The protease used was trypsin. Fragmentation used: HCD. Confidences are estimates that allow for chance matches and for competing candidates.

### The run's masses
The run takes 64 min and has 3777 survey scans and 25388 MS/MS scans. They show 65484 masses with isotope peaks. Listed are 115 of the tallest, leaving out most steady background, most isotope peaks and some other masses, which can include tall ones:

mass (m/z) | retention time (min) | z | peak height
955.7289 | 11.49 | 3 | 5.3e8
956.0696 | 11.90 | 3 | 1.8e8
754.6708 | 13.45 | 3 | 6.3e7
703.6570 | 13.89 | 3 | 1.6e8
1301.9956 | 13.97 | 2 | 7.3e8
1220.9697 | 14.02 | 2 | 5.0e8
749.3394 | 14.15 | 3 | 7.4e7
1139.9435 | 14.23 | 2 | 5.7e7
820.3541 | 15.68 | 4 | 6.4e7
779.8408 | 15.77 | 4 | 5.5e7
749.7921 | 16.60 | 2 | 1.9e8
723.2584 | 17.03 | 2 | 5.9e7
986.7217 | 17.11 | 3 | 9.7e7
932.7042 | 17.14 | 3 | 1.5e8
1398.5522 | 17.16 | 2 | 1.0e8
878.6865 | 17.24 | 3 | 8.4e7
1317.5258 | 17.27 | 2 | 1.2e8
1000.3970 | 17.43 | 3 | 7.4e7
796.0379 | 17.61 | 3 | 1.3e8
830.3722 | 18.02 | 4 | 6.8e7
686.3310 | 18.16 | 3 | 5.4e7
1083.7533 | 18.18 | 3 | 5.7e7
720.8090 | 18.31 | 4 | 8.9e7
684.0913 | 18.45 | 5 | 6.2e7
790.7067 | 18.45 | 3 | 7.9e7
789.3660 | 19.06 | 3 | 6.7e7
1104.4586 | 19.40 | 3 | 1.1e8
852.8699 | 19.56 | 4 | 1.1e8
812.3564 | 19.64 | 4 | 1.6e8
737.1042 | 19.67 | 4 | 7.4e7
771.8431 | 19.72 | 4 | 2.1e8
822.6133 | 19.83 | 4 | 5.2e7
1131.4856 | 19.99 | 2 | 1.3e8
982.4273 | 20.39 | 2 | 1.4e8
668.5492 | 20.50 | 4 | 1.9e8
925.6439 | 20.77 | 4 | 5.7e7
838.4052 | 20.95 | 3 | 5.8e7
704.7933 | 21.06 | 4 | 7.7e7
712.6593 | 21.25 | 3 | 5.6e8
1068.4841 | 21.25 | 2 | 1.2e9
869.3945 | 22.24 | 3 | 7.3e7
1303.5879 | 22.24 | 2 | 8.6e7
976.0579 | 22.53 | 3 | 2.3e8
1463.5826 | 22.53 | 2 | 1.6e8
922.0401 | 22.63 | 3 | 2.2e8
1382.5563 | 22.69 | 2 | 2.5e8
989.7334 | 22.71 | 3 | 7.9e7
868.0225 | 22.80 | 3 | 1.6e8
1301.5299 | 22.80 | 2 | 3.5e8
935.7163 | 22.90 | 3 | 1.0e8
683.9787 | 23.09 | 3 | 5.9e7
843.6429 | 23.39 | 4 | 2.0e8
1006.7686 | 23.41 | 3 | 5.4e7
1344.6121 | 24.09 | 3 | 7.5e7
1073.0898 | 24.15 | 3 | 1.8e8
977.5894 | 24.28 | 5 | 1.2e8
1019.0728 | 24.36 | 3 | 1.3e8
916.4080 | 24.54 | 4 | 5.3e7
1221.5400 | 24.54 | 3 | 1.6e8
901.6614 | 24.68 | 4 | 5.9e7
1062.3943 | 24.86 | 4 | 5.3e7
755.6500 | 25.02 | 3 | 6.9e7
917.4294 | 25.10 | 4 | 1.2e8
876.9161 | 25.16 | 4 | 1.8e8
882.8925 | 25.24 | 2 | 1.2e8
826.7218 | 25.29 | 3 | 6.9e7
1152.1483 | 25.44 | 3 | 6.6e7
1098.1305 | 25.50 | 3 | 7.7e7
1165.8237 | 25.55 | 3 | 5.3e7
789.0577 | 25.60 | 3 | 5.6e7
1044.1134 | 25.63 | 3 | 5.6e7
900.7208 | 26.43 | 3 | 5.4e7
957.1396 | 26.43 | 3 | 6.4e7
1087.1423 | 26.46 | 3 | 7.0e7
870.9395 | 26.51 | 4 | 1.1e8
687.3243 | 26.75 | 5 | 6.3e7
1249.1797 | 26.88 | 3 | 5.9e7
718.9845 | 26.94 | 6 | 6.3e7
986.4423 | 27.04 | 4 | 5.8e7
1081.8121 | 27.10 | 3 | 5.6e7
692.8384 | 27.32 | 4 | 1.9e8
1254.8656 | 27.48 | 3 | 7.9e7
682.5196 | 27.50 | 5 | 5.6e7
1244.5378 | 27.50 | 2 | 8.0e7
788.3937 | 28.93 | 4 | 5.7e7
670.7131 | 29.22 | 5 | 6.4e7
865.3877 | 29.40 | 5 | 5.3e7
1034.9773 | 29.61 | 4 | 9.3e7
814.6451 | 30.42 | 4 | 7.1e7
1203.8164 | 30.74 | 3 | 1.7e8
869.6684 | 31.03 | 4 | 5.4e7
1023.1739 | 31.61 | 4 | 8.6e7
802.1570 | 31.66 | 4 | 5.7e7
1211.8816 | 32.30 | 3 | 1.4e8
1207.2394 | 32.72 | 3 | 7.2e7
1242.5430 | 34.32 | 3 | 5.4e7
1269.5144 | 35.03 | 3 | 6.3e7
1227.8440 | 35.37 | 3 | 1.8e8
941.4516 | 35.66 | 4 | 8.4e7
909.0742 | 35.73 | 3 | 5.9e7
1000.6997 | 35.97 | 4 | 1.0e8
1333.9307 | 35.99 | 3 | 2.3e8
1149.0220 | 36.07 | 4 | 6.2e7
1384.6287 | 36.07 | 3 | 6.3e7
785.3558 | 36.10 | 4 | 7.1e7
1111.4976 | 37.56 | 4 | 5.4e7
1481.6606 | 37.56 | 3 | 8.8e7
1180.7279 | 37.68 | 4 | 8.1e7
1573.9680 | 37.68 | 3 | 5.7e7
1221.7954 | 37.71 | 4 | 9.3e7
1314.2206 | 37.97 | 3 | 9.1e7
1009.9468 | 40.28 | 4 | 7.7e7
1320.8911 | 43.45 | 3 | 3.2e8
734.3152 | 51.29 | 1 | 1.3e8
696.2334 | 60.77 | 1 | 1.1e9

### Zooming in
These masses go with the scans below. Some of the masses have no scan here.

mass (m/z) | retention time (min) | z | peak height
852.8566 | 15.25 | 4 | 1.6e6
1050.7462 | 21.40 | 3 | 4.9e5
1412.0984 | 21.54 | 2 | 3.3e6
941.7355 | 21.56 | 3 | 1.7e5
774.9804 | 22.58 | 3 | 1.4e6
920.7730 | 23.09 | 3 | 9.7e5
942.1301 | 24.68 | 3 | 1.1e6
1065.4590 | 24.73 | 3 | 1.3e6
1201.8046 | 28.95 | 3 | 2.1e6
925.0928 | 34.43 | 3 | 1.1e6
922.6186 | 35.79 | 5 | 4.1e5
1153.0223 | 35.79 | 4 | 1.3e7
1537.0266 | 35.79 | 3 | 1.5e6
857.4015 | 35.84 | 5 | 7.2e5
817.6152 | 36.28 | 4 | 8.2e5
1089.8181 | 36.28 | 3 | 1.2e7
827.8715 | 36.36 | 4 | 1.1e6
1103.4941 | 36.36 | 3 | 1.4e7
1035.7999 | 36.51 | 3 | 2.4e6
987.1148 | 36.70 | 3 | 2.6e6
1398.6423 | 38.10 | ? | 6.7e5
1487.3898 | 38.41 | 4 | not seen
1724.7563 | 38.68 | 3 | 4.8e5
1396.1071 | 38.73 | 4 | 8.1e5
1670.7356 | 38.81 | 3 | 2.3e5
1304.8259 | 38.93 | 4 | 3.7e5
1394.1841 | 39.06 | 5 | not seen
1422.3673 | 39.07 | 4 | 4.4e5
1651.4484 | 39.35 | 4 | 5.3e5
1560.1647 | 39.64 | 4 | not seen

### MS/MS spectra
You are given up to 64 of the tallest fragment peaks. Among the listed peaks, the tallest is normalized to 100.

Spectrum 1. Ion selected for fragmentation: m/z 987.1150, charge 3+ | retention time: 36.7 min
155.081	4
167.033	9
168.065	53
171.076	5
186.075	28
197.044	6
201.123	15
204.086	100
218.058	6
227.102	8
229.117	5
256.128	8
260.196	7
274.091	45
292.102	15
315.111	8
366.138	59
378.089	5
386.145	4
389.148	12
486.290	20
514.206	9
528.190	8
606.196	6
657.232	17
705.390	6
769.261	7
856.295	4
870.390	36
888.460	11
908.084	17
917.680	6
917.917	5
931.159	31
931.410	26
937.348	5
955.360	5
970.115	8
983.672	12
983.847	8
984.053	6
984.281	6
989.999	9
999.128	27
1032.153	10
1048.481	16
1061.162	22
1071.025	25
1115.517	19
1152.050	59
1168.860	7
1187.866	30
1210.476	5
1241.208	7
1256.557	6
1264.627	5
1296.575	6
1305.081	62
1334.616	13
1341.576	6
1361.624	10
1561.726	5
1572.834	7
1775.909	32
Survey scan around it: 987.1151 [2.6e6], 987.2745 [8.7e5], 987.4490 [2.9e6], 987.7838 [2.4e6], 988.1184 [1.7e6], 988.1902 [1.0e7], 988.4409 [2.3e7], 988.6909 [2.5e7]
Putative peptide: unidentified

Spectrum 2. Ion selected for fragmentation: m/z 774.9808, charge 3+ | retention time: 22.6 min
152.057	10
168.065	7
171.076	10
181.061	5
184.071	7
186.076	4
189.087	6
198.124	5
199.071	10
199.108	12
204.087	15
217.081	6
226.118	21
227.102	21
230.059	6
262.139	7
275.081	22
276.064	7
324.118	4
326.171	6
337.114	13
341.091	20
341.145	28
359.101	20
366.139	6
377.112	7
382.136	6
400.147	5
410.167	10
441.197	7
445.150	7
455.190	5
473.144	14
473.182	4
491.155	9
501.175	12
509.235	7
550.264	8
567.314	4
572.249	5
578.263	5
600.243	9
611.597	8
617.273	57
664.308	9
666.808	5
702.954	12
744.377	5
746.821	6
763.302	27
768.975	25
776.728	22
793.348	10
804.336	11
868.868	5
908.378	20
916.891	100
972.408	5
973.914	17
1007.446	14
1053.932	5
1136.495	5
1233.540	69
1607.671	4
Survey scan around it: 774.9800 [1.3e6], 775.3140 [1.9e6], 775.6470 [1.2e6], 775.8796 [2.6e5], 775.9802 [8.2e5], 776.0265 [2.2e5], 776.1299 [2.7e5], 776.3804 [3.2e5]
Putative peptide: ESC[Carbamidomethyl]NPQDC[Carbamidomethyl]VPEVDENC[Carbamidomethyl]KDK
Estimated confidence: near certain
Ions assigned: 189.087 is a2, 198.124 is PQ-CO internal, 199.071 is b2-H2O, 199.108 is PE-CO internal, 217.081 is b2, 226.118 is PQ internal, 227.102 is PE internal, 262.139 is y2, 275.081 is C[Carbamidomethyl]N internal, 276.064 is DC[Carbamidomethyl] internal, 326.171 is VPE internal, 341.145 is PQD internal, 359.101 is b3-H2O, 377.112 is b3, 441.197 is PEVD internal, 455.190 is NPQD internal, 473.144 is b4-H2O, 491.155 is b4, 501.175 is PQDC[Carbamidomethyl] internal, 550.264 is y4, 600.243 is PQDC[Carbamidomethyl]V internal, 617.273 is y10^2, 664.308 is y5, 666.808 is y11^2, 702.954 is y17^3, 746.821 is y12^2, 768.975 is p-H2O^3, 793.348 is y6, 804.336 is y13^2, 908.378 is y7, 916.891 is y15^2, 973.914 is y16^2, 1007.446 is y8, 1053.932 is y17^2, 1136.495 is y9, 1233.540 is y10, 1607.671 is y13

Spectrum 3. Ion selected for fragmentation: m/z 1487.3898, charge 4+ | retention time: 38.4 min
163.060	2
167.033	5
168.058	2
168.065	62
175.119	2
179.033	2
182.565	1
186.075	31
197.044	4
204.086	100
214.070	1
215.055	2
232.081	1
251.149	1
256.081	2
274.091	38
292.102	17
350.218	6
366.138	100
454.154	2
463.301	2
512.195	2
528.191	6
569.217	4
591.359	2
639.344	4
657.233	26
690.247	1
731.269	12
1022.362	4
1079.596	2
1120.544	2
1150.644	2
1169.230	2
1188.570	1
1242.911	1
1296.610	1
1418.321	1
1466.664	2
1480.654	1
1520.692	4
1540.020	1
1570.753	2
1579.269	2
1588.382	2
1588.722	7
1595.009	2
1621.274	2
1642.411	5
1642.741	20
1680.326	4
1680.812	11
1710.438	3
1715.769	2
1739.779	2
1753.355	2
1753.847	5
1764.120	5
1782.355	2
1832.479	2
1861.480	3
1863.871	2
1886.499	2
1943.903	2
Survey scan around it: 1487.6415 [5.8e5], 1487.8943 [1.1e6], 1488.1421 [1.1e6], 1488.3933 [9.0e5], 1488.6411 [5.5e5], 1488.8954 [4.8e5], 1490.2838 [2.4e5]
Putative peptide: VIHLQFNNIASITDDTFC[Carbamidomethyl]KAN[Glycan:HexNAc6Hex7Fuc1NeuAc1]DTSYIR
Estimated confidence: very likely
Ions assigned: 168.065 is ox HexNAc-2H2O, 175.119 is y1, 186.075 is ox HexNAc-H2O, 204.086 is ox HexNAc, 251.149 is IH internal, 274.091 is ox NeuAc-H2O, 292.102 is ox NeuAc, 350.218 is b3, 366.138 is ox HexHexNAc, 463.301 is b4, 512.195 is ox HexHexNAcFuc, 528.191 is ox Hex2HexNAc, 591.359 is b5, 639.344 is y5, 657.233 is ox HexHexNAcNeuAc, 1079.596 is b9, 1120.544 is Y1^3, 1169.230 is Y1+Fuc^3, 1943.903 is Y4^2

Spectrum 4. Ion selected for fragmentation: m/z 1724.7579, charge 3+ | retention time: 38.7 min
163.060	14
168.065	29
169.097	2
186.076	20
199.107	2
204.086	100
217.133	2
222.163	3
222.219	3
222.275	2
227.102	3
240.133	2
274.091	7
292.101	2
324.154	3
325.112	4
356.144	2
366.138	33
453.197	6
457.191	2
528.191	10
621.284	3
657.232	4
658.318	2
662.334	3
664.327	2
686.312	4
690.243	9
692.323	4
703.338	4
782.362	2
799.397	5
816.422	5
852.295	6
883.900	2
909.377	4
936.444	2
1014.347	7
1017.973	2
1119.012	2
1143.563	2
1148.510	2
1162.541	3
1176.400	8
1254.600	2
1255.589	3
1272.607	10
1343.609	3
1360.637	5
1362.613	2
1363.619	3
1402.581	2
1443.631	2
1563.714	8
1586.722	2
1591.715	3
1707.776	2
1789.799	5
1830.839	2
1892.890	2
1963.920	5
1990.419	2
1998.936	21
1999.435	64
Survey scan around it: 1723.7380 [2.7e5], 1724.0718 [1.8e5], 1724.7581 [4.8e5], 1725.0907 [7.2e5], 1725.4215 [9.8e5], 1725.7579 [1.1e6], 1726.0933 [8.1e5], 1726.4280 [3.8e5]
Putative peptide: no reliable match

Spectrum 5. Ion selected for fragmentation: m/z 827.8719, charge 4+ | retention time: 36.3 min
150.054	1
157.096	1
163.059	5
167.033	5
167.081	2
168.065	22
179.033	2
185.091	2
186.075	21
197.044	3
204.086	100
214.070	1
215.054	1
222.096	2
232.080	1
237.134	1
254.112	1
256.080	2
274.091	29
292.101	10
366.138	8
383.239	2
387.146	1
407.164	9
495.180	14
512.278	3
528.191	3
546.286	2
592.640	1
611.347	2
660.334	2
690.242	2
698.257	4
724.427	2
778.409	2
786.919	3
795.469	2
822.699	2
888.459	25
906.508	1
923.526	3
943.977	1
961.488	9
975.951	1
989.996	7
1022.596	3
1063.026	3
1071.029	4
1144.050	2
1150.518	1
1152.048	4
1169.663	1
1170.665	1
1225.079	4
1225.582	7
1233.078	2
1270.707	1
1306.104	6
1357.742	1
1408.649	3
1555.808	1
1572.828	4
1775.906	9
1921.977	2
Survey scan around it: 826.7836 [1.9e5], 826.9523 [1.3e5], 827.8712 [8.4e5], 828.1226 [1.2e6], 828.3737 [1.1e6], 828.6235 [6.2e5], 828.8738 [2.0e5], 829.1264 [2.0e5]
Putative peptide: TN[Glycan:HexNAc4Hex3Fuc1NeuAc1]STFVQALVEHVK
Estimated confidence: very likely
Ions assigned: 168.065 is ox HexNAc-2H2O, 186.075 is ox HexNAc-H2O, 204.086 is ox HexNAc, 237.134 is HV internal, 274.091 is ox NeuAc-H2O, 292.101 is ox NeuAc, 366.138 is ox HexHexNAc, 383.239 is y3, 387.146 is b4-NH3, 512.278 is y4, 528.191 is ox Hex2HexNAc, 592.640 is Y1^3, 611.347 is y5, 660.334 is Y2^3, 724.427 is y6, 786.919 is Y0^2, 795.469 is y7, 888.459 is Y1^2, 906.508 is y8-NH3, 923.526 is y8, 961.488 is Y1+Fuc^2, 989.996 is Y2^2, 1022.596 is y9, 1063.026 is Y2+Fuc^2, 1071.029 is Y3^2, 1152.048 is Y4^2, 1169.663 is y10, 1170.665 is y10 iso1, 1233.078 is Y5^2, 1270.707 is y11, 1357.742 is y12, 1572.828 is Y0, 1775.906 is Y1, 1921.977 is Y1+Fuc

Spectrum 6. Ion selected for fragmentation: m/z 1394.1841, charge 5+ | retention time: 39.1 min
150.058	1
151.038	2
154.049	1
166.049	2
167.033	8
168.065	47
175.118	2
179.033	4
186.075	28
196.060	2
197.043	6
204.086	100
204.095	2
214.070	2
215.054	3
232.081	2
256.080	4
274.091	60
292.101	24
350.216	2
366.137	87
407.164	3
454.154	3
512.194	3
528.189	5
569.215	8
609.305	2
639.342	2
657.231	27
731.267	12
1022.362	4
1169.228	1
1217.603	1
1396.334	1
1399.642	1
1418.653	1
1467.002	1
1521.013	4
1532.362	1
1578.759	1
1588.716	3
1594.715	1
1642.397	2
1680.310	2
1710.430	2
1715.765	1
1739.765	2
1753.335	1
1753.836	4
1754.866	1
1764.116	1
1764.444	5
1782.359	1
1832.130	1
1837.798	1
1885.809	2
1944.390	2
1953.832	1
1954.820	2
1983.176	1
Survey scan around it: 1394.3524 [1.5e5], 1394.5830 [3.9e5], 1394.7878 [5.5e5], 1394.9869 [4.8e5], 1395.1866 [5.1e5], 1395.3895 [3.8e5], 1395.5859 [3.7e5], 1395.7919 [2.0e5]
Putative peptide: not identified

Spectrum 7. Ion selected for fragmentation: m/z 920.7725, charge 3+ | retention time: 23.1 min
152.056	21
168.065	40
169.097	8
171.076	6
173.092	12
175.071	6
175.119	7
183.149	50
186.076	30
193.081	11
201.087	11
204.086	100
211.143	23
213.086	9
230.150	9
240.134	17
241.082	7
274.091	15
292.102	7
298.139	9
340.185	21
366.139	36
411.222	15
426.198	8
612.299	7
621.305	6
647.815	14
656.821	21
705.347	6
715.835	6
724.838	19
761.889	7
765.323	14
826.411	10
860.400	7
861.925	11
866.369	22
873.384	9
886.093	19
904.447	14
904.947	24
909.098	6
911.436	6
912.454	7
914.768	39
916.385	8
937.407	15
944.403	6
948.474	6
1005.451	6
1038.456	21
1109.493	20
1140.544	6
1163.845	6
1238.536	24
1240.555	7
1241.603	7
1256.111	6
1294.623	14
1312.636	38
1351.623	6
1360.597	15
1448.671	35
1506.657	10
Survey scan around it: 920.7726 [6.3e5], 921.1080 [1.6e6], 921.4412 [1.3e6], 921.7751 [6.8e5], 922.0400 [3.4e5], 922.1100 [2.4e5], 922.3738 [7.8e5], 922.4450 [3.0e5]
Putative peptide: EKKPAEQAEETAPIEATATKEEEGSS
Estimated confidence: very likely
Ions assigned: 169.097 is PA internal, 173.092 is TA internal, 175.071 is y2-H2O, 183.149 is PI-CO internal, 193.081 is y2, 201.087 is AE internal, 211.143 is PI internal, 230.150 is a2, 240.134 is b2-H2O, 298.139 is PAE internal, 340.185 is PIE internal, 411.222 is APIE internal, 426.198 is PAEQ internal, 612.299 is b11-H2O^2, 621.305 is b11^2, 647.815 is b12-H2O^2, 656.821 is b12^2, 705.347 is b13^2, 715.835 is y14-H2O^2, 724.838 is y14^2, 761.889 is b14^2, 765.323 is y7, 826.411 is b15^2, 861.925 is b16^2, 866.369 is y8, 912.454 is b17^2, 914.768 is p-H2O^3, 937.407 is y9, 1038.456 is y10, 1109.493 is y11, 1140.544 is b10, 1238.536 is y12, 1241.603 is b11, 1256.111 is b23^2, 1294.623 is b12-H2O, 1312.636 is b12, 1351.623 is y13, 1448.671 is y14

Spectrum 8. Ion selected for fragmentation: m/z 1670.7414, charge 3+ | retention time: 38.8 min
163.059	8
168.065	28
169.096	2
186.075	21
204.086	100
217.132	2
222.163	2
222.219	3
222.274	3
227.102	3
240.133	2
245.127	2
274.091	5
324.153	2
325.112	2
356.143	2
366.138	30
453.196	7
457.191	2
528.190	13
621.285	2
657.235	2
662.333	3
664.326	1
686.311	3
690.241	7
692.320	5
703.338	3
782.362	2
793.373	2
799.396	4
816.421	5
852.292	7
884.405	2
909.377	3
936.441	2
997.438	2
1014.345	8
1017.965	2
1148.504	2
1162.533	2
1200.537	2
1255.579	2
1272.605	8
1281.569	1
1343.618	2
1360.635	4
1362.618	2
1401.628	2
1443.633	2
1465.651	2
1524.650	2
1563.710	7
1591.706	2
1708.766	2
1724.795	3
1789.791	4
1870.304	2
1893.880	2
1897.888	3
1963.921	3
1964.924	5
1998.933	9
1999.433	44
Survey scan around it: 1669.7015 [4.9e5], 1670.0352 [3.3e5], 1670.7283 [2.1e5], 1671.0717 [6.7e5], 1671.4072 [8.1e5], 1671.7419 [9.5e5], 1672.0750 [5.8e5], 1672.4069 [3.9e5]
Putative peptide: no peptide assigned

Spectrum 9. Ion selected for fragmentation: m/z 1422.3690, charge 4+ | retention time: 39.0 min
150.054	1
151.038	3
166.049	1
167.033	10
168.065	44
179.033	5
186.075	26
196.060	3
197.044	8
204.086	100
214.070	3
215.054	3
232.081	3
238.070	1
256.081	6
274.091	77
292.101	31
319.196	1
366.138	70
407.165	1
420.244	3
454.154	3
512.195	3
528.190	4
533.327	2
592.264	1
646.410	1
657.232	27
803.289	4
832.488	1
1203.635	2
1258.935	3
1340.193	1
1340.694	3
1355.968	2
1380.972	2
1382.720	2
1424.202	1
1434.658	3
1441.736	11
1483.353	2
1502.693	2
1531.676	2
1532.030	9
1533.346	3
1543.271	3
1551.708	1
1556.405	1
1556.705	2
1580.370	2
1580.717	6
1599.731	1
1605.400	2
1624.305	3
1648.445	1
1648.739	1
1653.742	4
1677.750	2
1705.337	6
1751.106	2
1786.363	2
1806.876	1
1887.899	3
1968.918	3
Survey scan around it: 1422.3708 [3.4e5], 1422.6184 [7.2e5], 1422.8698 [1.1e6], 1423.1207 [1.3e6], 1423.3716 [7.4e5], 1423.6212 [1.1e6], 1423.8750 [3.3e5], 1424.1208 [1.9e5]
Putative peptide: MVSHHN[Glycan:HexNAc5Hex6Fuc1NeuAc3]LTTGATLINEQWLLTTAK
Estimated confidence: very likely
Ions assigned: 168.065 is ox HexNAc-2H2O, 186.075 is ox HexNAc-H2O, 204.086 is ox HexNAc, 274.091 is ox NeuAc-H2O, 292.101 is ox NeuAc, 319.196 is y3, 366.138 is ox HexHexNAc, 420.244 is y4, 512.195 is ox HexHexNAcFuc, 528.190 is ox Hex2HexNAc, 533.327 is y5, 592.264 is b5, 646.410 is y6, 657.232 is ox HexHexNAcNeuAc, 832.488 is y7, 1203.635 is y10, 1340.193 is Y0^2, 1340.694 is Y0^2 iso1, 1441.736 is Y1^2, 1543.271 is Y2^2, 1624.305 is Y3^2, 1705.337 is Y4^2, 1786.363 is Y5^2

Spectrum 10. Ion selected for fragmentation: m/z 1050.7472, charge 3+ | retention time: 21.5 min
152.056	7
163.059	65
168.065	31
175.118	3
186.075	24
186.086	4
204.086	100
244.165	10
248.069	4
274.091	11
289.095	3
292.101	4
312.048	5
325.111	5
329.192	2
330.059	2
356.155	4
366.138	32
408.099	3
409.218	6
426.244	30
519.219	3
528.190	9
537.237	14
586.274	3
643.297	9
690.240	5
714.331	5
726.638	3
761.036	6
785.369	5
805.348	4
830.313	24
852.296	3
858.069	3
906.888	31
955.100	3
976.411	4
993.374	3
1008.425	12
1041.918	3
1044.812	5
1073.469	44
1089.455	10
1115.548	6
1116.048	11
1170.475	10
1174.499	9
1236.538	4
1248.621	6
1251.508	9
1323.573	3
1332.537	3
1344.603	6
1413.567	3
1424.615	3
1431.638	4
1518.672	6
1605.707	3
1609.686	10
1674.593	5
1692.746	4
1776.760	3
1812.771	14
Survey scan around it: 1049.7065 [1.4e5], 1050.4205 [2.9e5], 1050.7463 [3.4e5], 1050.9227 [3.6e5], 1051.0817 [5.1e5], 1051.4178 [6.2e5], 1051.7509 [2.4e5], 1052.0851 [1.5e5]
Putative peptide: NATSYPPMC[Carbamidomethyl]TQDPK plus an N-glycan near 1541 Da; its composition is open
Estimated confidence: very likely
Ions assigned: 168.065 is ox HexNAc-2H2O, 186.075 is ox HexNAc-H2O, 186.086 is b2, 204.086 is ox HexNAc, 244.165 is y2, 356.155 is b4-H2O, 366.138 is ox HexHexNAc, 519.219 is b5-H2O, 528.190 is ox Hex2HexNAc, 726.638 is Y3^3, 805.348 is Y0^2, 906.888 is Y1^2, 976.411 is y8, 1008.425 is Y2^2, 1073.469 is y9, 1089.455 is Y3^2, 1170.475 is Y4^2, 1236.538 is y10, 1251.508 is b11, 1323.573 is y11, 1424.615 is y12, 1609.686 is Y0, 1812.771 is Y1

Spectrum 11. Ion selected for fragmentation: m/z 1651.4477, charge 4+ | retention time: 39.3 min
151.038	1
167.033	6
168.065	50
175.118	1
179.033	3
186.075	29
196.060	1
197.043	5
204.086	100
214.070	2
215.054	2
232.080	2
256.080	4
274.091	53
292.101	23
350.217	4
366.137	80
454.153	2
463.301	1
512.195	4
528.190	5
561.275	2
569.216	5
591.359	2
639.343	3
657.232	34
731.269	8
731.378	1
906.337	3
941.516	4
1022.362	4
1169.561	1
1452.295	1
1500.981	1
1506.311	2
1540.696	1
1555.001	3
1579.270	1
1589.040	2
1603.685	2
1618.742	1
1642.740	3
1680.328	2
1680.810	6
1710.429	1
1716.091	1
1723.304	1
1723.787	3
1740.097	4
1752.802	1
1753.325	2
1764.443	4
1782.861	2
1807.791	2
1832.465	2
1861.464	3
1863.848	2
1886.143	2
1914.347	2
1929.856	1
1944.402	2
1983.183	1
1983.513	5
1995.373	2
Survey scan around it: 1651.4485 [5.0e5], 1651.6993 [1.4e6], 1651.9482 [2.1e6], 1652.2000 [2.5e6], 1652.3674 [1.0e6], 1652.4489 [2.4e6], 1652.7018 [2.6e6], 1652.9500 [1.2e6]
Putative peptide: no peptide assigned

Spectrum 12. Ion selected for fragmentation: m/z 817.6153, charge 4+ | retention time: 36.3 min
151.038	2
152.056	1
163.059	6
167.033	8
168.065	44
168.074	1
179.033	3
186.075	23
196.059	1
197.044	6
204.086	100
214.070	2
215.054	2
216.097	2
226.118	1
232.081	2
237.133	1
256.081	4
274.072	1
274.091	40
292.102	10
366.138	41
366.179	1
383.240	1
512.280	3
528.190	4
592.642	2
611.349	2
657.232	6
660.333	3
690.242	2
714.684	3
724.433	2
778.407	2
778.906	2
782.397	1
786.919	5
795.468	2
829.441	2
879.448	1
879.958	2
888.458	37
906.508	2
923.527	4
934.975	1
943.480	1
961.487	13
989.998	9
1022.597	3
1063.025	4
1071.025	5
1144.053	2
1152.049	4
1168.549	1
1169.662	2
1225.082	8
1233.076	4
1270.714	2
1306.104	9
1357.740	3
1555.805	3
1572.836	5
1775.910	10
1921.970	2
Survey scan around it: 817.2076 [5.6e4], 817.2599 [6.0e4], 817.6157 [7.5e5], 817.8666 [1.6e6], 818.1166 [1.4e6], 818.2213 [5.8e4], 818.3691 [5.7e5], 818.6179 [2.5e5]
Putative peptide: TN[Glycan:HexNAc3Hex4Fuc1NeuAc1]STFVQALVEHVK
Estimated confidence: very likely
Ions assigned: 168.065 is ox HexNAc-2H2O, 186.075 is ox HexNAc-H2O, 204.086 is ox HexNAc, 216.097 is b2, 237.133 is HV internal, 274.091 is ox NeuAc-H2O, 292.102 is ox NeuAc, 366.138 is ox HexHexNAc, 366.179 is VEH internal, 383.240 is y3, 512.280 is y4, 528.190 is ox Hex2HexNAc, 592.642 is Y1^3, 611.349 is y5, 657.232 is ox HexHexNAcNeuAc, 660.333 is Y2^3, 724.433 is y6, 786.919 is Y0^2, 795.468 is y7, 888.458 is Y1^2, 906.508 is y8-NH3, 923.527 is y8, 961.487 is Y1+Fuc^2, 989.998 is Y2^2, 1022.597 is y9, 1063.025 is Y2+Fuc^2, 1071.025 is Y3^2, 1152.049 is Y4^2, 1169.662 is y10, 1233.076 is Y5^2, 1270.714 is y11, 1357.740 is y12, 1572.836 is Y0, 1775.910 is Y1, 1921.970 is Y1+Fuc

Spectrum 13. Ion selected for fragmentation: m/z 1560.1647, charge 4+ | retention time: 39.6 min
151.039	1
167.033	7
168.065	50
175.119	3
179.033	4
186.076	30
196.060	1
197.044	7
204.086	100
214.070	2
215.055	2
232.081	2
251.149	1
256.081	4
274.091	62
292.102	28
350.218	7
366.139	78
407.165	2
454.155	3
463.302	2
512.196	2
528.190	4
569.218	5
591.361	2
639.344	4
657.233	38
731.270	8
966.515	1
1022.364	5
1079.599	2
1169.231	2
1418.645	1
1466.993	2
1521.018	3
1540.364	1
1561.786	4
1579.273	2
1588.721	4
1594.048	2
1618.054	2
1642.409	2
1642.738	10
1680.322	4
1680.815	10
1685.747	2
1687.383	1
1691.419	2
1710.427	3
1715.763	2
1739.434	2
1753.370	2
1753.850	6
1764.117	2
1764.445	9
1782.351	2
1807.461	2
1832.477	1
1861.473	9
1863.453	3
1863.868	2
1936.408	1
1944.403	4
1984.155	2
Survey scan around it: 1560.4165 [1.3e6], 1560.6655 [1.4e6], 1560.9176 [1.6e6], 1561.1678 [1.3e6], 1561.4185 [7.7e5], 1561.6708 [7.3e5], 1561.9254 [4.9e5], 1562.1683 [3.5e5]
Putative peptide: VIHLQFNNIASITDDTFC[Carbamidomethyl]KAN[Glycan:HexNAc6Hex7Fuc1NeuAc2]DTSYIR
Estimated confidence: very likely
Ions assigned: 168.065 is ox HexNAc-2H2O, 175.119 is y1, 186.076 is ox HexNAc-H2O, 204.086 is ox HexNAc, 251.149 is IH internal, 274.091 is ox NeuAc-H2O, 292.102 is ox NeuAc, 350.218 is b3, 366.139 is ox HexHexNAc, 463.302 is b4, 512.196 is ox HexHexNAcFuc, 528.190 is ox Hex2HexNAc, 591.361 is b5, 639.344 is y5, 657.233 is ox HexHexNAcNeuAc, 966.515 is b8, 1079.599 is b9, 1169.231 is Y1+Fuc^3, 1680.322 is Y1^2, 1680.815 is Y1^2 iso1

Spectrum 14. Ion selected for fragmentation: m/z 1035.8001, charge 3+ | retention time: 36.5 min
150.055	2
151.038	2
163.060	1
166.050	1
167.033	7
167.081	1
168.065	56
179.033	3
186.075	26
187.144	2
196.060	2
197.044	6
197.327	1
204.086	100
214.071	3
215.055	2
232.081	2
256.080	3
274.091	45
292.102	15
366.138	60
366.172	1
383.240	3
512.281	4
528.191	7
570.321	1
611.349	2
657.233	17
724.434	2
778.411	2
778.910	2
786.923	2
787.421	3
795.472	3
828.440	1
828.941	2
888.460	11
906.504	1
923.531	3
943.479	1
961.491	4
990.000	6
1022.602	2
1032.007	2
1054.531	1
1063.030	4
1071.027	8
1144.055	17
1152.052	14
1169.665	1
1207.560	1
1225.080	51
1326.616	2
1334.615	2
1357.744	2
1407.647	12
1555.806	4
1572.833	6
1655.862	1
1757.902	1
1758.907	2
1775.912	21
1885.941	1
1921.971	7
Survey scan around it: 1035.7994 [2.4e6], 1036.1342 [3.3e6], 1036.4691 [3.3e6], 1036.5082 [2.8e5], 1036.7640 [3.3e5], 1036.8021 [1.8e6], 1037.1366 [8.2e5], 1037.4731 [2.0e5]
Putative peptide: TN[Glycan:HexNAc3Hex3Fuc1NeuAc1]STFVQALVEHVK
Estimated confidence: very likely
Ions assigned: 168.065 is ox HexNAc-2H2O, 186.075 is ox HexNAc-H2O, 204.086 is ox HexNAc, 274.091 is ox NeuAc-H2O, 292.102 is ox NeuAc, 366.138 is ox HexHexNAc, 383.240 is y3, 512.281 is y4, 528.191 is ox Hex2HexNAc, 611.349 is y5, 657.233 is ox HexHexNAcNeuAc, 724.434 is y6, 786.923 is Y0^2, 787.421 is Y0^2 iso1, 795.472 is y7, 888.460 is Y1^2, 906.504 is y8-NH3, 923.531 is y8, 961.491 is Y1+Fuc^2, 990.000 is Y2^2, 1022.602 is y9, 1063.030 is Y2+Fuc^2, 1071.027 is Y3^2, 1152.052 is Y4^2, 1169.665 is y10, 1357.744 is y12, 1572.833 is Y0, 1775.912 is Y1, 1921.971 is Y1+Fuc

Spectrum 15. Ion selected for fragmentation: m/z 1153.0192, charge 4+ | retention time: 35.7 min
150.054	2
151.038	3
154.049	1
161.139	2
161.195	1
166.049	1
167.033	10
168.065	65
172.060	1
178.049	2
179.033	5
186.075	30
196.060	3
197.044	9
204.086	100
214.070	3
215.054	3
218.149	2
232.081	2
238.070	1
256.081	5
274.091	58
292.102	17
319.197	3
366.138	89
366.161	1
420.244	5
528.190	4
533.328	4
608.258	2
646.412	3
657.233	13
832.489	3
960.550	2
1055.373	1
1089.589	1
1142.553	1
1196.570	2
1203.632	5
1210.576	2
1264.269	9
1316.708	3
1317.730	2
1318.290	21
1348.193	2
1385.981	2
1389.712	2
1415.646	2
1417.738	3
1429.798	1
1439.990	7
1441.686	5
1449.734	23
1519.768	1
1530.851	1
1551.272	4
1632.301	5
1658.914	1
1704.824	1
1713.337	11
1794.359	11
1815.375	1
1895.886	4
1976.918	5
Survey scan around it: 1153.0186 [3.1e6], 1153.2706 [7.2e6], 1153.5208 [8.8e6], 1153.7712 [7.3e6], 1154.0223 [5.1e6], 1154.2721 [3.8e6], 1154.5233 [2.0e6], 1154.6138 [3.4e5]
Putative peptide: M[Oxidation]VSHHN[Glycan:HexNAc4Hex5NeuAc1]LTTGATLINEQWLLTTAK
Estimated confidence: very likely
Ions assigned: 168.065 is ox HexNAc-2H2O, 186.075 is ox HexNAc-H2O, 204.086 is ox HexNAc, 218.149 is y2, 274.091 is ox NeuAc-H2O, 292.102 is ox NeuAc, 319.197 is y3, 366.138 is ox HexHexNAc, 420.244 is y4, 528.190 is ox Hex2HexNAc, 533.328 is y5, 608.258 is b5, 646.412 is y6, 657.233 is ox HexHexNAcNeuAc, 832.489 is y7, 960.550 is y8, 1089.589 is y9, 1142.553 is Y4^3, 1196.570 is Y5^3, 1203.632 is y10, 1316.708 is y11, 1348.193 is Y0^2, 1429.798 is y12, 1449.734 is Y1^2, 1530.851 is y13, 1551.272 is Y2^2, 1632.301 is Y3^2, 1658.914 is y15, 1713.337 is Y4^2, 1794.359 is Y5^2

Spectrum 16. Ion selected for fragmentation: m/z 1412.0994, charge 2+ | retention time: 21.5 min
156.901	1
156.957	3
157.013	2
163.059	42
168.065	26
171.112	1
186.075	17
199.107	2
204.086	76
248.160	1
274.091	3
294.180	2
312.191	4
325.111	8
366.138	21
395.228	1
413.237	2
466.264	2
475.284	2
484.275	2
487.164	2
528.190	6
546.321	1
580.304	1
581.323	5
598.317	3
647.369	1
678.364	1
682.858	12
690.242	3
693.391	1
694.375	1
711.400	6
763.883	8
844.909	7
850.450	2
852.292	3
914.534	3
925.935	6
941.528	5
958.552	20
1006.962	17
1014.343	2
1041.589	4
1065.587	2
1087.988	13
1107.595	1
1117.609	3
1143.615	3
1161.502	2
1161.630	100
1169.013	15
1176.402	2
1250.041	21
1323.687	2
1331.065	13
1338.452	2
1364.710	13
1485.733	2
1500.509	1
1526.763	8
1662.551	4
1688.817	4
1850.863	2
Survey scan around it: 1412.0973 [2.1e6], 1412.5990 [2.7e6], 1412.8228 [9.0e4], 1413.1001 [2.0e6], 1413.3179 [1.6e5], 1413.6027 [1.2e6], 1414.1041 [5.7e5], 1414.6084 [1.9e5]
Putative peptide: TPLTANITK carrying about 1865 Da of N-glycan of unsettled composition
Estimated confidence: very likely
Ions assigned: 168.065 is ox HexNAc-2H2O, 171.112 is a2, 186.075 is ox HexNAc-H2O, 199.107 is b2, 204.086 is ox HexNAc, 248.160 is y2, 294.180 is b3-H2O, 312.191 is b3, 366.138 is ox HexHexNAc, 395.228 is b4-H2O, 413.237 is b4, 466.264 is b5-H2O, 475.284 is y4, 484.275 is b5, 528.190 is ox Hex2HexNAc, 546.321 is y5, 580.304 is b6-H2O, 581.323 is Y1^2, 598.317 is b6, 647.369 is y6, 682.858 is Y2^2, 693.391 is b7-H2O, 694.375 is b7-NH3, 711.400 is b7, 763.883 is Y3^2, 844.909 is Y4^2, 925.935 is Y5^2, 958.552 is Y0, 1161.630 is Y1, 1364.710 is Y2, 1526.763 is Y3, 1688.817 is Y4, 1850.863 is Y5

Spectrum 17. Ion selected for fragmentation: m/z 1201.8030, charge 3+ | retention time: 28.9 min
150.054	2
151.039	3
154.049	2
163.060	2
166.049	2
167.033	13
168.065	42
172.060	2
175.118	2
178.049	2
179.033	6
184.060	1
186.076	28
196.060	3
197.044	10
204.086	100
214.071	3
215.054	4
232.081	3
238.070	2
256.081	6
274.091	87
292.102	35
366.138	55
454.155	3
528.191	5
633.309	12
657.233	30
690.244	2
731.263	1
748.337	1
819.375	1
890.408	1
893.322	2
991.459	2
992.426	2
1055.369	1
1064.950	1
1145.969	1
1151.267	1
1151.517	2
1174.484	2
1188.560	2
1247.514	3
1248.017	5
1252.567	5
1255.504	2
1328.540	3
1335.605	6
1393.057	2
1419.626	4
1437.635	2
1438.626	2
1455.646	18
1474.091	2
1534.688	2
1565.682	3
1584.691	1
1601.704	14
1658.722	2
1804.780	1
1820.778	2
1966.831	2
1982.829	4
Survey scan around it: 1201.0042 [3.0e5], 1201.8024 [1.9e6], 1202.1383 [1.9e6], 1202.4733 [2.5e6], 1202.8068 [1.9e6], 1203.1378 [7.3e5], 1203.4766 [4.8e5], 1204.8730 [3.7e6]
Putative peptide: N[Glycan:HexNAc4Hex5Fuc1NeuAc2]FTAADWGQSR
Estimated confidence: very likely
Ions assigned: 168.065 is ox HexNAc-2H2O, 175.118 is y1, 186.076 is ox HexNAc-H2O, 204.086 is ox HexNAc, 274.091 is ox NeuAc-H2O, 292.102 is ox NeuAc, 366.138 is ox HexHexNAc, 528.191 is ox Hex2HexNAc, 633.309 is y5, 657.233 is ox HexHexNAcNeuAc, 748.337 is y6, 819.375 is y7, 890.408 is y8, 991.459 is y9, 1252.567 is Y0, 1455.646 is Y1, 1601.704 is Y1+Fuc, 1658.722 is Y2, 1804.780 is Y2+Fuc, 1820.778 is Y3, 1982.829 is Y4

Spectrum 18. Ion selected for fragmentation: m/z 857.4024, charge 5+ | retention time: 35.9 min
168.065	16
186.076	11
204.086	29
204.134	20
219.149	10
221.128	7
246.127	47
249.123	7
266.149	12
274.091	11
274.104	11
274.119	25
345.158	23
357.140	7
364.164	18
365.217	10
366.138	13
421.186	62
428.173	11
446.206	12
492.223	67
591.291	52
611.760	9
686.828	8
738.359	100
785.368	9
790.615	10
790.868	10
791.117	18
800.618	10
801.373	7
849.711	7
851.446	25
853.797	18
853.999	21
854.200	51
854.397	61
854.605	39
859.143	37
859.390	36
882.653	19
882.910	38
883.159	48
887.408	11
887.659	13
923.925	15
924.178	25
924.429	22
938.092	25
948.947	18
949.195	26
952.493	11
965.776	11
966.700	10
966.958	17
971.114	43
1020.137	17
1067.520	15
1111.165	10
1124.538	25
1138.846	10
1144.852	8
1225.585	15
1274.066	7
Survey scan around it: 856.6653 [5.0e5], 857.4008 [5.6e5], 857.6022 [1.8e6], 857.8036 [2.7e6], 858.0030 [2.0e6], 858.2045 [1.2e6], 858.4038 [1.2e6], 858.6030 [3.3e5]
Putative peptide: C[Carbamidomethyl]LATPC[Carbamidomethyl]HTSGHIC[Carbamidomethyl]YFVSKPGGSEPPAVFTGDTLFVAGC[Carbamidomethyl]GK
Estimated confidence: very likely
Ions assigned: 204.134 is y2, 221.128 is FT-CO internal, 246.127 is a2, 249.123 is FT internal, 266.149 is PPA internal, 274.104 is GSE internal, 274.119 is b2, 345.158 is b3, 364.164 is y3, 365.217 is PPAV internal, 421.186 is y4, 446.206 is b4, 492.223 is y5, 591.291 is y6, 611.760 is b11^2, 686.828 is y13^2, 738.359 is y7, 849.711 is b23^3, 851.446 is y8, 853.797 is p-H2O^5, 853.999 is p-NH3^5, 854.200 is p-NH3^5 iso1, 854.397 is p-NH3^5 iso2, 854.605 is p-NH3^5 iso3, 938.092 is b26^3, 952.493 is y9, 971.114 is b27^3, 1020.137 is b28^3, 1067.520 is y10, 1111.165 is b31^3, 1124.538 is y11, 1144.852 is b32^3, 1225.585 is y12, 1274.066 is b23^2

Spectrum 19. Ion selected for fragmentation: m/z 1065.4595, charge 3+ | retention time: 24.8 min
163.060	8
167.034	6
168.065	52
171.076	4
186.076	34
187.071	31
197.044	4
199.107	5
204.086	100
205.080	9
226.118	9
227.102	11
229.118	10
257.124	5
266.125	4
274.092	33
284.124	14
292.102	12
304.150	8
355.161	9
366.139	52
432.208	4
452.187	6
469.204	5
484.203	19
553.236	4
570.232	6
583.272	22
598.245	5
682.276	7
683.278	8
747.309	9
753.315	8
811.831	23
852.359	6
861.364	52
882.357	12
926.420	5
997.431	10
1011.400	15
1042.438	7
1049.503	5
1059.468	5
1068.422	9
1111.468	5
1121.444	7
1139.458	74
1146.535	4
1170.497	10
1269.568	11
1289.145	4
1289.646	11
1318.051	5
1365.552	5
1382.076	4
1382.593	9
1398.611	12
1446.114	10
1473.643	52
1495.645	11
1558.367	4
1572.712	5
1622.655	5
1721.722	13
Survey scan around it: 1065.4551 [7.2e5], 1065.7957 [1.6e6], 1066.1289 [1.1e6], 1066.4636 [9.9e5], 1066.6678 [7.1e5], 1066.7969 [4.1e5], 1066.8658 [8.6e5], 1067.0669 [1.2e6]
Putative peptide: GAHGETEAEEGAPEGAEVPQGGEETSGAQQVEG
Estimated confidence: near certain
Ions assigned: 187.071 is y2-H2O, 199.107 is PE-CO internal, 205.080 is y2, 226.118 is PQ internal, 227.102 is PE internal, 229.118 is EV internal, 257.124 is QQ internal, 266.125 is b3, 284.124 is PEG internal, 304.150 is y3, 355.161 is EGAP internal, 432.208 is y4, 452.187 is b5, 469.204 is PQGGE internal, 484.203 is PEGAE internal, 553.236 is b6, 570.232 is b12^2, 583.272 is PEGAEV internal, 598.245 is PQGGEE internal, 682.276 is b7, 683.278 is b14^2, 747.309 is b16^2, 753.315 is b8, 811.831 is b17^2, 852.359 is b18-H2O^2, 861.364 is b18^2, 882.357 is b9, 1011.400 is b10, 1068.422 is b11, 1111.468 is a12, 1121.444 is b12-H2O, 1139.458 is b12, 1318.051 is b28^2, 1365.552 is b14, 1382.076 is b29^2, 1446.114 is b30^2, 1473.643 is y15, 1495.645 is b31^2, 1572.712 is y16, 1622.655 is b17, 1721.722 is b18

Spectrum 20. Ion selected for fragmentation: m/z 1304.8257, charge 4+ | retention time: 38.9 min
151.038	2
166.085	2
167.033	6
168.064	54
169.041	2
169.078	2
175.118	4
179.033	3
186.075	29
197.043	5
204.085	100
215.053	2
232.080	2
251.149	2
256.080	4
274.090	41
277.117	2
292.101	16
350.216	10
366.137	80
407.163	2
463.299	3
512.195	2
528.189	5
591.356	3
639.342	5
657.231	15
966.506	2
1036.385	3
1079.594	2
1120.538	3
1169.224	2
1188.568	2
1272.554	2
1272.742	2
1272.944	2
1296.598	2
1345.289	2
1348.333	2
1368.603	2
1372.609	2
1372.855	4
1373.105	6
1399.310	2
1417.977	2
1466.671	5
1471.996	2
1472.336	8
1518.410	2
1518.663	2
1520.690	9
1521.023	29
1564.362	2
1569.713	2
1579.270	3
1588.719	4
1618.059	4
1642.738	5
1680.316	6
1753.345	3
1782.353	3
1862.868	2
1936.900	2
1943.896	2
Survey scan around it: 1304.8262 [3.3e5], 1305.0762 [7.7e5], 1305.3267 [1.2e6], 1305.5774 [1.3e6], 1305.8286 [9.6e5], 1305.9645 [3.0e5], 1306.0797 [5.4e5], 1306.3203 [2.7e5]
Putative peptide: VIHLQFNNIASITDDTFC[Carbamidomethyl]KAN[Glycan:HexNAc4Hex5Fuc1NeuAc1]DTSYIR
Estimated confidence: very likely
Ions assigned: 168.064 is ox HexNAc-2H2O, 175.118 is y1, 186.075 is ox HexNAc-H2O, 204.085 is ox HexNAc, 251.149 is IH internal, 274.090 is ox NeuAc-H2O, 292.101 is ox NeuAc, 350.216 is b3, 366.137 is ox HexHexNAc, 463.299 is b4, 512.195 is ox HexHexNAcFuc, 528.189 is ox Hex2HexNAc, 591.356 is b5, 639.342 is y5, 657.231 is ox HexHexNAcNeuAc, 966.506 is b8, 1079.594 is b9, 1120.538 is Y1^3, 1169.224 is Y1+Fuc^3, 1680.316 is Y1^2, 1753.345 is Y1+Fuc^2, 1862.868 is Y3^2, 1943.896 is Y4^2

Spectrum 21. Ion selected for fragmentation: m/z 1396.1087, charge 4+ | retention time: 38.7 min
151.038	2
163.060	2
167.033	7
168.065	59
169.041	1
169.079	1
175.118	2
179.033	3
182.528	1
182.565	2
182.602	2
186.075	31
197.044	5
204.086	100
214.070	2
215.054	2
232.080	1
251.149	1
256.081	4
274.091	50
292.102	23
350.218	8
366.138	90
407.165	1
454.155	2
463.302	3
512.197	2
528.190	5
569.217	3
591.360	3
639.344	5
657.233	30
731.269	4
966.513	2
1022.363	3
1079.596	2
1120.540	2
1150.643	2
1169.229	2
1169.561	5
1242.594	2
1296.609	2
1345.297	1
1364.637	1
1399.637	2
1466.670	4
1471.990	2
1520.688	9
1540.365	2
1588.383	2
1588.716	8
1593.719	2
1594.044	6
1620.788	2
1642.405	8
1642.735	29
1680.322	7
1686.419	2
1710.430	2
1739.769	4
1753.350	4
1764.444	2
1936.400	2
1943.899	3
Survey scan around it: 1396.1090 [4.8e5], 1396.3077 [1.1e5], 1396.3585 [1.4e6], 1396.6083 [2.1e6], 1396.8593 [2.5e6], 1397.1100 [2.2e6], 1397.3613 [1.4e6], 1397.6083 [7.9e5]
Putative peptide: VIHLQFNNIASITDDTFC[Carbamidomethyl]KAN[Glycan:HexNAc5Hex6Fuc1NeuAc1]DTSYIR
Estimated confidence: very likely
Ions assigned: 168.065 is ox HexNAc-2H2O, 175.118 is y1, 186.075 is ox HexNAc-H2O, 204.086 is ox HexNAc, 251.149 is IH internal, 274.091 is ox NeuAc-H2O, 292.102 is ox NeuAc, 350.218 is b3, 366.138 is ox HexHexNAc, 463.302 is b4, 512.197 is ox HexHexNAcFuc, 528.190 is ox Hex2HexNAc, 591.360 is b5, 639.344 is y5, 657.233 is ox HexHexNAcNeuAc, 966.513 is b8, 1079.596 is b9, 1120.540 is Y1^3, 1150.643 is b10, 1169.229 is Y1+Fuc^3, 1169.561 is Y1+Fuc^3 iso1, 1680.322 is Y1^2, 1753.350 is Y1+Fuc^2, 1943.899 is Y4^2

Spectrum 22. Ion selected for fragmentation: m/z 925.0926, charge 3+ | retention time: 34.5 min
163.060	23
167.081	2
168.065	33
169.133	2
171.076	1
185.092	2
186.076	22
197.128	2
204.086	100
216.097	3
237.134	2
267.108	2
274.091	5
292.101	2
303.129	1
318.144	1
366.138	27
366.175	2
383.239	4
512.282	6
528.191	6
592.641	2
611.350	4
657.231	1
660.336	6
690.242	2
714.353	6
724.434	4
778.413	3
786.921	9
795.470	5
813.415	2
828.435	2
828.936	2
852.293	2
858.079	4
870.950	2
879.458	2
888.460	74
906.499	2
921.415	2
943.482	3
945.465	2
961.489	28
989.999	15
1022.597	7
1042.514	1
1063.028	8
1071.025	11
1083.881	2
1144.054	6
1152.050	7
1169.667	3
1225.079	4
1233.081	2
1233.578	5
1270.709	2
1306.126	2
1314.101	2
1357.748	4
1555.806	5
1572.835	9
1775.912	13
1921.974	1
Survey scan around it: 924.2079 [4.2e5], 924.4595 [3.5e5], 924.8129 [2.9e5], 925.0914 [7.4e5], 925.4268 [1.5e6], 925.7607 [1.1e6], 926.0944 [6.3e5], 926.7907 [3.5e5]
Putative peptide: TNSTFVQALVEHVK plus an N-glycan near 1200 Da; its composition is open
Estimated confidence: very likely
Ions assigned: 168.065 is ox HexNAc-2H2O, 186.076 is ox HexNAc-H2O, 204.086 is ox HexNAc, 216.097 is b2, 237.134 is HV internal, 267.108 is EH internal, 303.129 is b3, 366.138 is ox HexHexNAc, 366.175 is VEH internal, 383.239 is y3, 512.282 is y4, 528.191 is ox Hex2HexNAc, 592.641 is Y1^3, 611.350 is y5, 660.336 is Y2^3, 714.353 is Y3^3, 724.434 is y6, 786.921 is Y0^2, 795.470 is y7, 888.460 is Y1^2, 906.499 is y8-NH3, 945.465 is b9-NH3, 961.489 is Y1+Fuc^2, 989.999 is Y2^2, 1022.597 is y9, 1063.028 is Y2+Fuc^2, 1071.025 is Y3^2, 1152.050 is Y4^2, 1169.667 is y10, 1233.081 is Y5^2, 1233.578 is Y5^2 iso1, 1270.709 is y11, 1357.748 is y12, 1572.835 is Y0, 1775.912 is Y1, 1921.974 is Y1+Fuc

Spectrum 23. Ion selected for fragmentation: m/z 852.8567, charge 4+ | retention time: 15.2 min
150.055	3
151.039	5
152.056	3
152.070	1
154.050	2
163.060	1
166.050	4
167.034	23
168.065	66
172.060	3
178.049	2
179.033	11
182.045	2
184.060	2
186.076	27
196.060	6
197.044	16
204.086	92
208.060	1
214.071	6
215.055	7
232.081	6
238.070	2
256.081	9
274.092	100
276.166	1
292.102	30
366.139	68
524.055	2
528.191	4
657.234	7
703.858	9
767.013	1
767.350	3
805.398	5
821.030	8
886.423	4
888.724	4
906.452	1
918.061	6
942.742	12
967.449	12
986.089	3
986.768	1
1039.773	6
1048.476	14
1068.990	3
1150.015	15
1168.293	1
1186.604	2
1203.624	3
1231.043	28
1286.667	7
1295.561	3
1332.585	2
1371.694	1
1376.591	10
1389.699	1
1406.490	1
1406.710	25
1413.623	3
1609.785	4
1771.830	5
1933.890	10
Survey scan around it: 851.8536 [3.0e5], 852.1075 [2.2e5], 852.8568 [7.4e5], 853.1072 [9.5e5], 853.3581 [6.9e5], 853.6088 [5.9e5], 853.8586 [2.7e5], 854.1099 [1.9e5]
Putative peptide: no peptide assigned

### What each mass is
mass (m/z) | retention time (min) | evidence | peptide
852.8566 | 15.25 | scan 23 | unlabelled
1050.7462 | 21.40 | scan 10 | NATSYPPMC[Carbamidomethyl]TQDPK with an N-glycan of about 1541 Da, composition not settled
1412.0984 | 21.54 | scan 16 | TPLTANITK carrying about 1865 Da of N-glycan of unsettled composition
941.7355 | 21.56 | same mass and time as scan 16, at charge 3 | TPLTANITK carrying about 1865 Da of N-glycan of unsettled composition
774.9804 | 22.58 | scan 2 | ESC[Carbamidomethyl]NPQDC[Carbamidomethyl]VPEVDENC[Carbamidomethyl]KDK
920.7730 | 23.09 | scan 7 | EKKPAEQAEETAPIEATATKEEEGSS
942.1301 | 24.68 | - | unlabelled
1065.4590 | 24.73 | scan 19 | GAHGETEAEEGAPEGAEVPQGGEETSGAQQVEG
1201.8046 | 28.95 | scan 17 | N[Glycan:HexNAc4Hex5Fuc1NeuAc2]FTAADWGQSR
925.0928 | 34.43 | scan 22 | TNSTFVQALVEHVK, glycosylated (about 1200 Da of glycan, composition uncertain)
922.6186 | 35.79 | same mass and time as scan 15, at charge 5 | M[Oxidation]VSHHN[Glycan:HexNAc4Hex5NeuAc1]LTTGATLINEQWLLTTAK
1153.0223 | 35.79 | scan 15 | M[Oxidation]VSHHN[Glycan:HexNAc4Hex5NeuAc1]LTTGATLINEQWLLTTAK
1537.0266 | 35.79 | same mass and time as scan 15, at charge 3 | M[Oxidation]VSHHN[Glycan:HexNAc4Hex5NeuAc1]LTTGATLINEQWLLTTAK
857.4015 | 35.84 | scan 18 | C[Carbamidomethyl]LATPC[Carbamidomethyl]HTSGHIC[Carbamidomethyl]YFVSKPGGSEPPAVFTGDTLFVAGC[Carbamidomethyl]GK
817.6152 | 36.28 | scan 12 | TN[Glycan:HexNAc3Hex4Fuc1NeuAc1]STFVQALVEHVK
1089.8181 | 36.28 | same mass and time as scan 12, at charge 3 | TN[Glycan:HexNAc3Hex4Fuc1NeuAc1]STFVQALVEHVK
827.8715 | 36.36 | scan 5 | TN[Glycan:HexNAc4Hex3Fuc1NeuAc1]STFVQALVEHVK
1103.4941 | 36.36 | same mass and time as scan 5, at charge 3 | TN[Glycan:HexNAc4Hex3Fuc1NeuAc1]STFVQALVEHVK
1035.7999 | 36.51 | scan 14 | TN[Glycan:HexNAc3Hex3Fuc1NeuAc1]STFVQALVEHVK
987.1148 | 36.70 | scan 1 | unlabelled
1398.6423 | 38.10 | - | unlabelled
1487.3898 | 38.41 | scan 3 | VIHLQFNNIASITDDTFC[Carbamidomethyl]KAN[Glycan:HexNAc6Hex7Fuc1NeuAc1]DTSYIR
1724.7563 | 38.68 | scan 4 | unlabelled
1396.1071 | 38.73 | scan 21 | VIHLQFNNIASITDDTFC[Carbamidomethyl]KAN[Glycan:HexNAc5Hex6Fuc1NeuAc1]DTSYIR
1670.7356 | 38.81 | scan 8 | unlabelled
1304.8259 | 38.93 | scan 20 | VIHLQFNNIASITDDTFC[Carbamidomethyl]KAN[Glycan:HexNAc4Hex5Fuc1NeuAc1]DTSYIR
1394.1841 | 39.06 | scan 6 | unlabelled
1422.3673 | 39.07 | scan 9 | MVSHHN[Glycan:HexNAc5Hex6Fuc1NeuAc3]LTTGATLINEQWLLTTAK
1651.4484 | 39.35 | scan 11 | unlabelled
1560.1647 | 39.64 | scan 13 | VIHLQFNNIASITDDTFC[Carbamidomethyl]KAN[Glycan:HexNAc6Hex7Fuc1NeuAc2]DTSYIR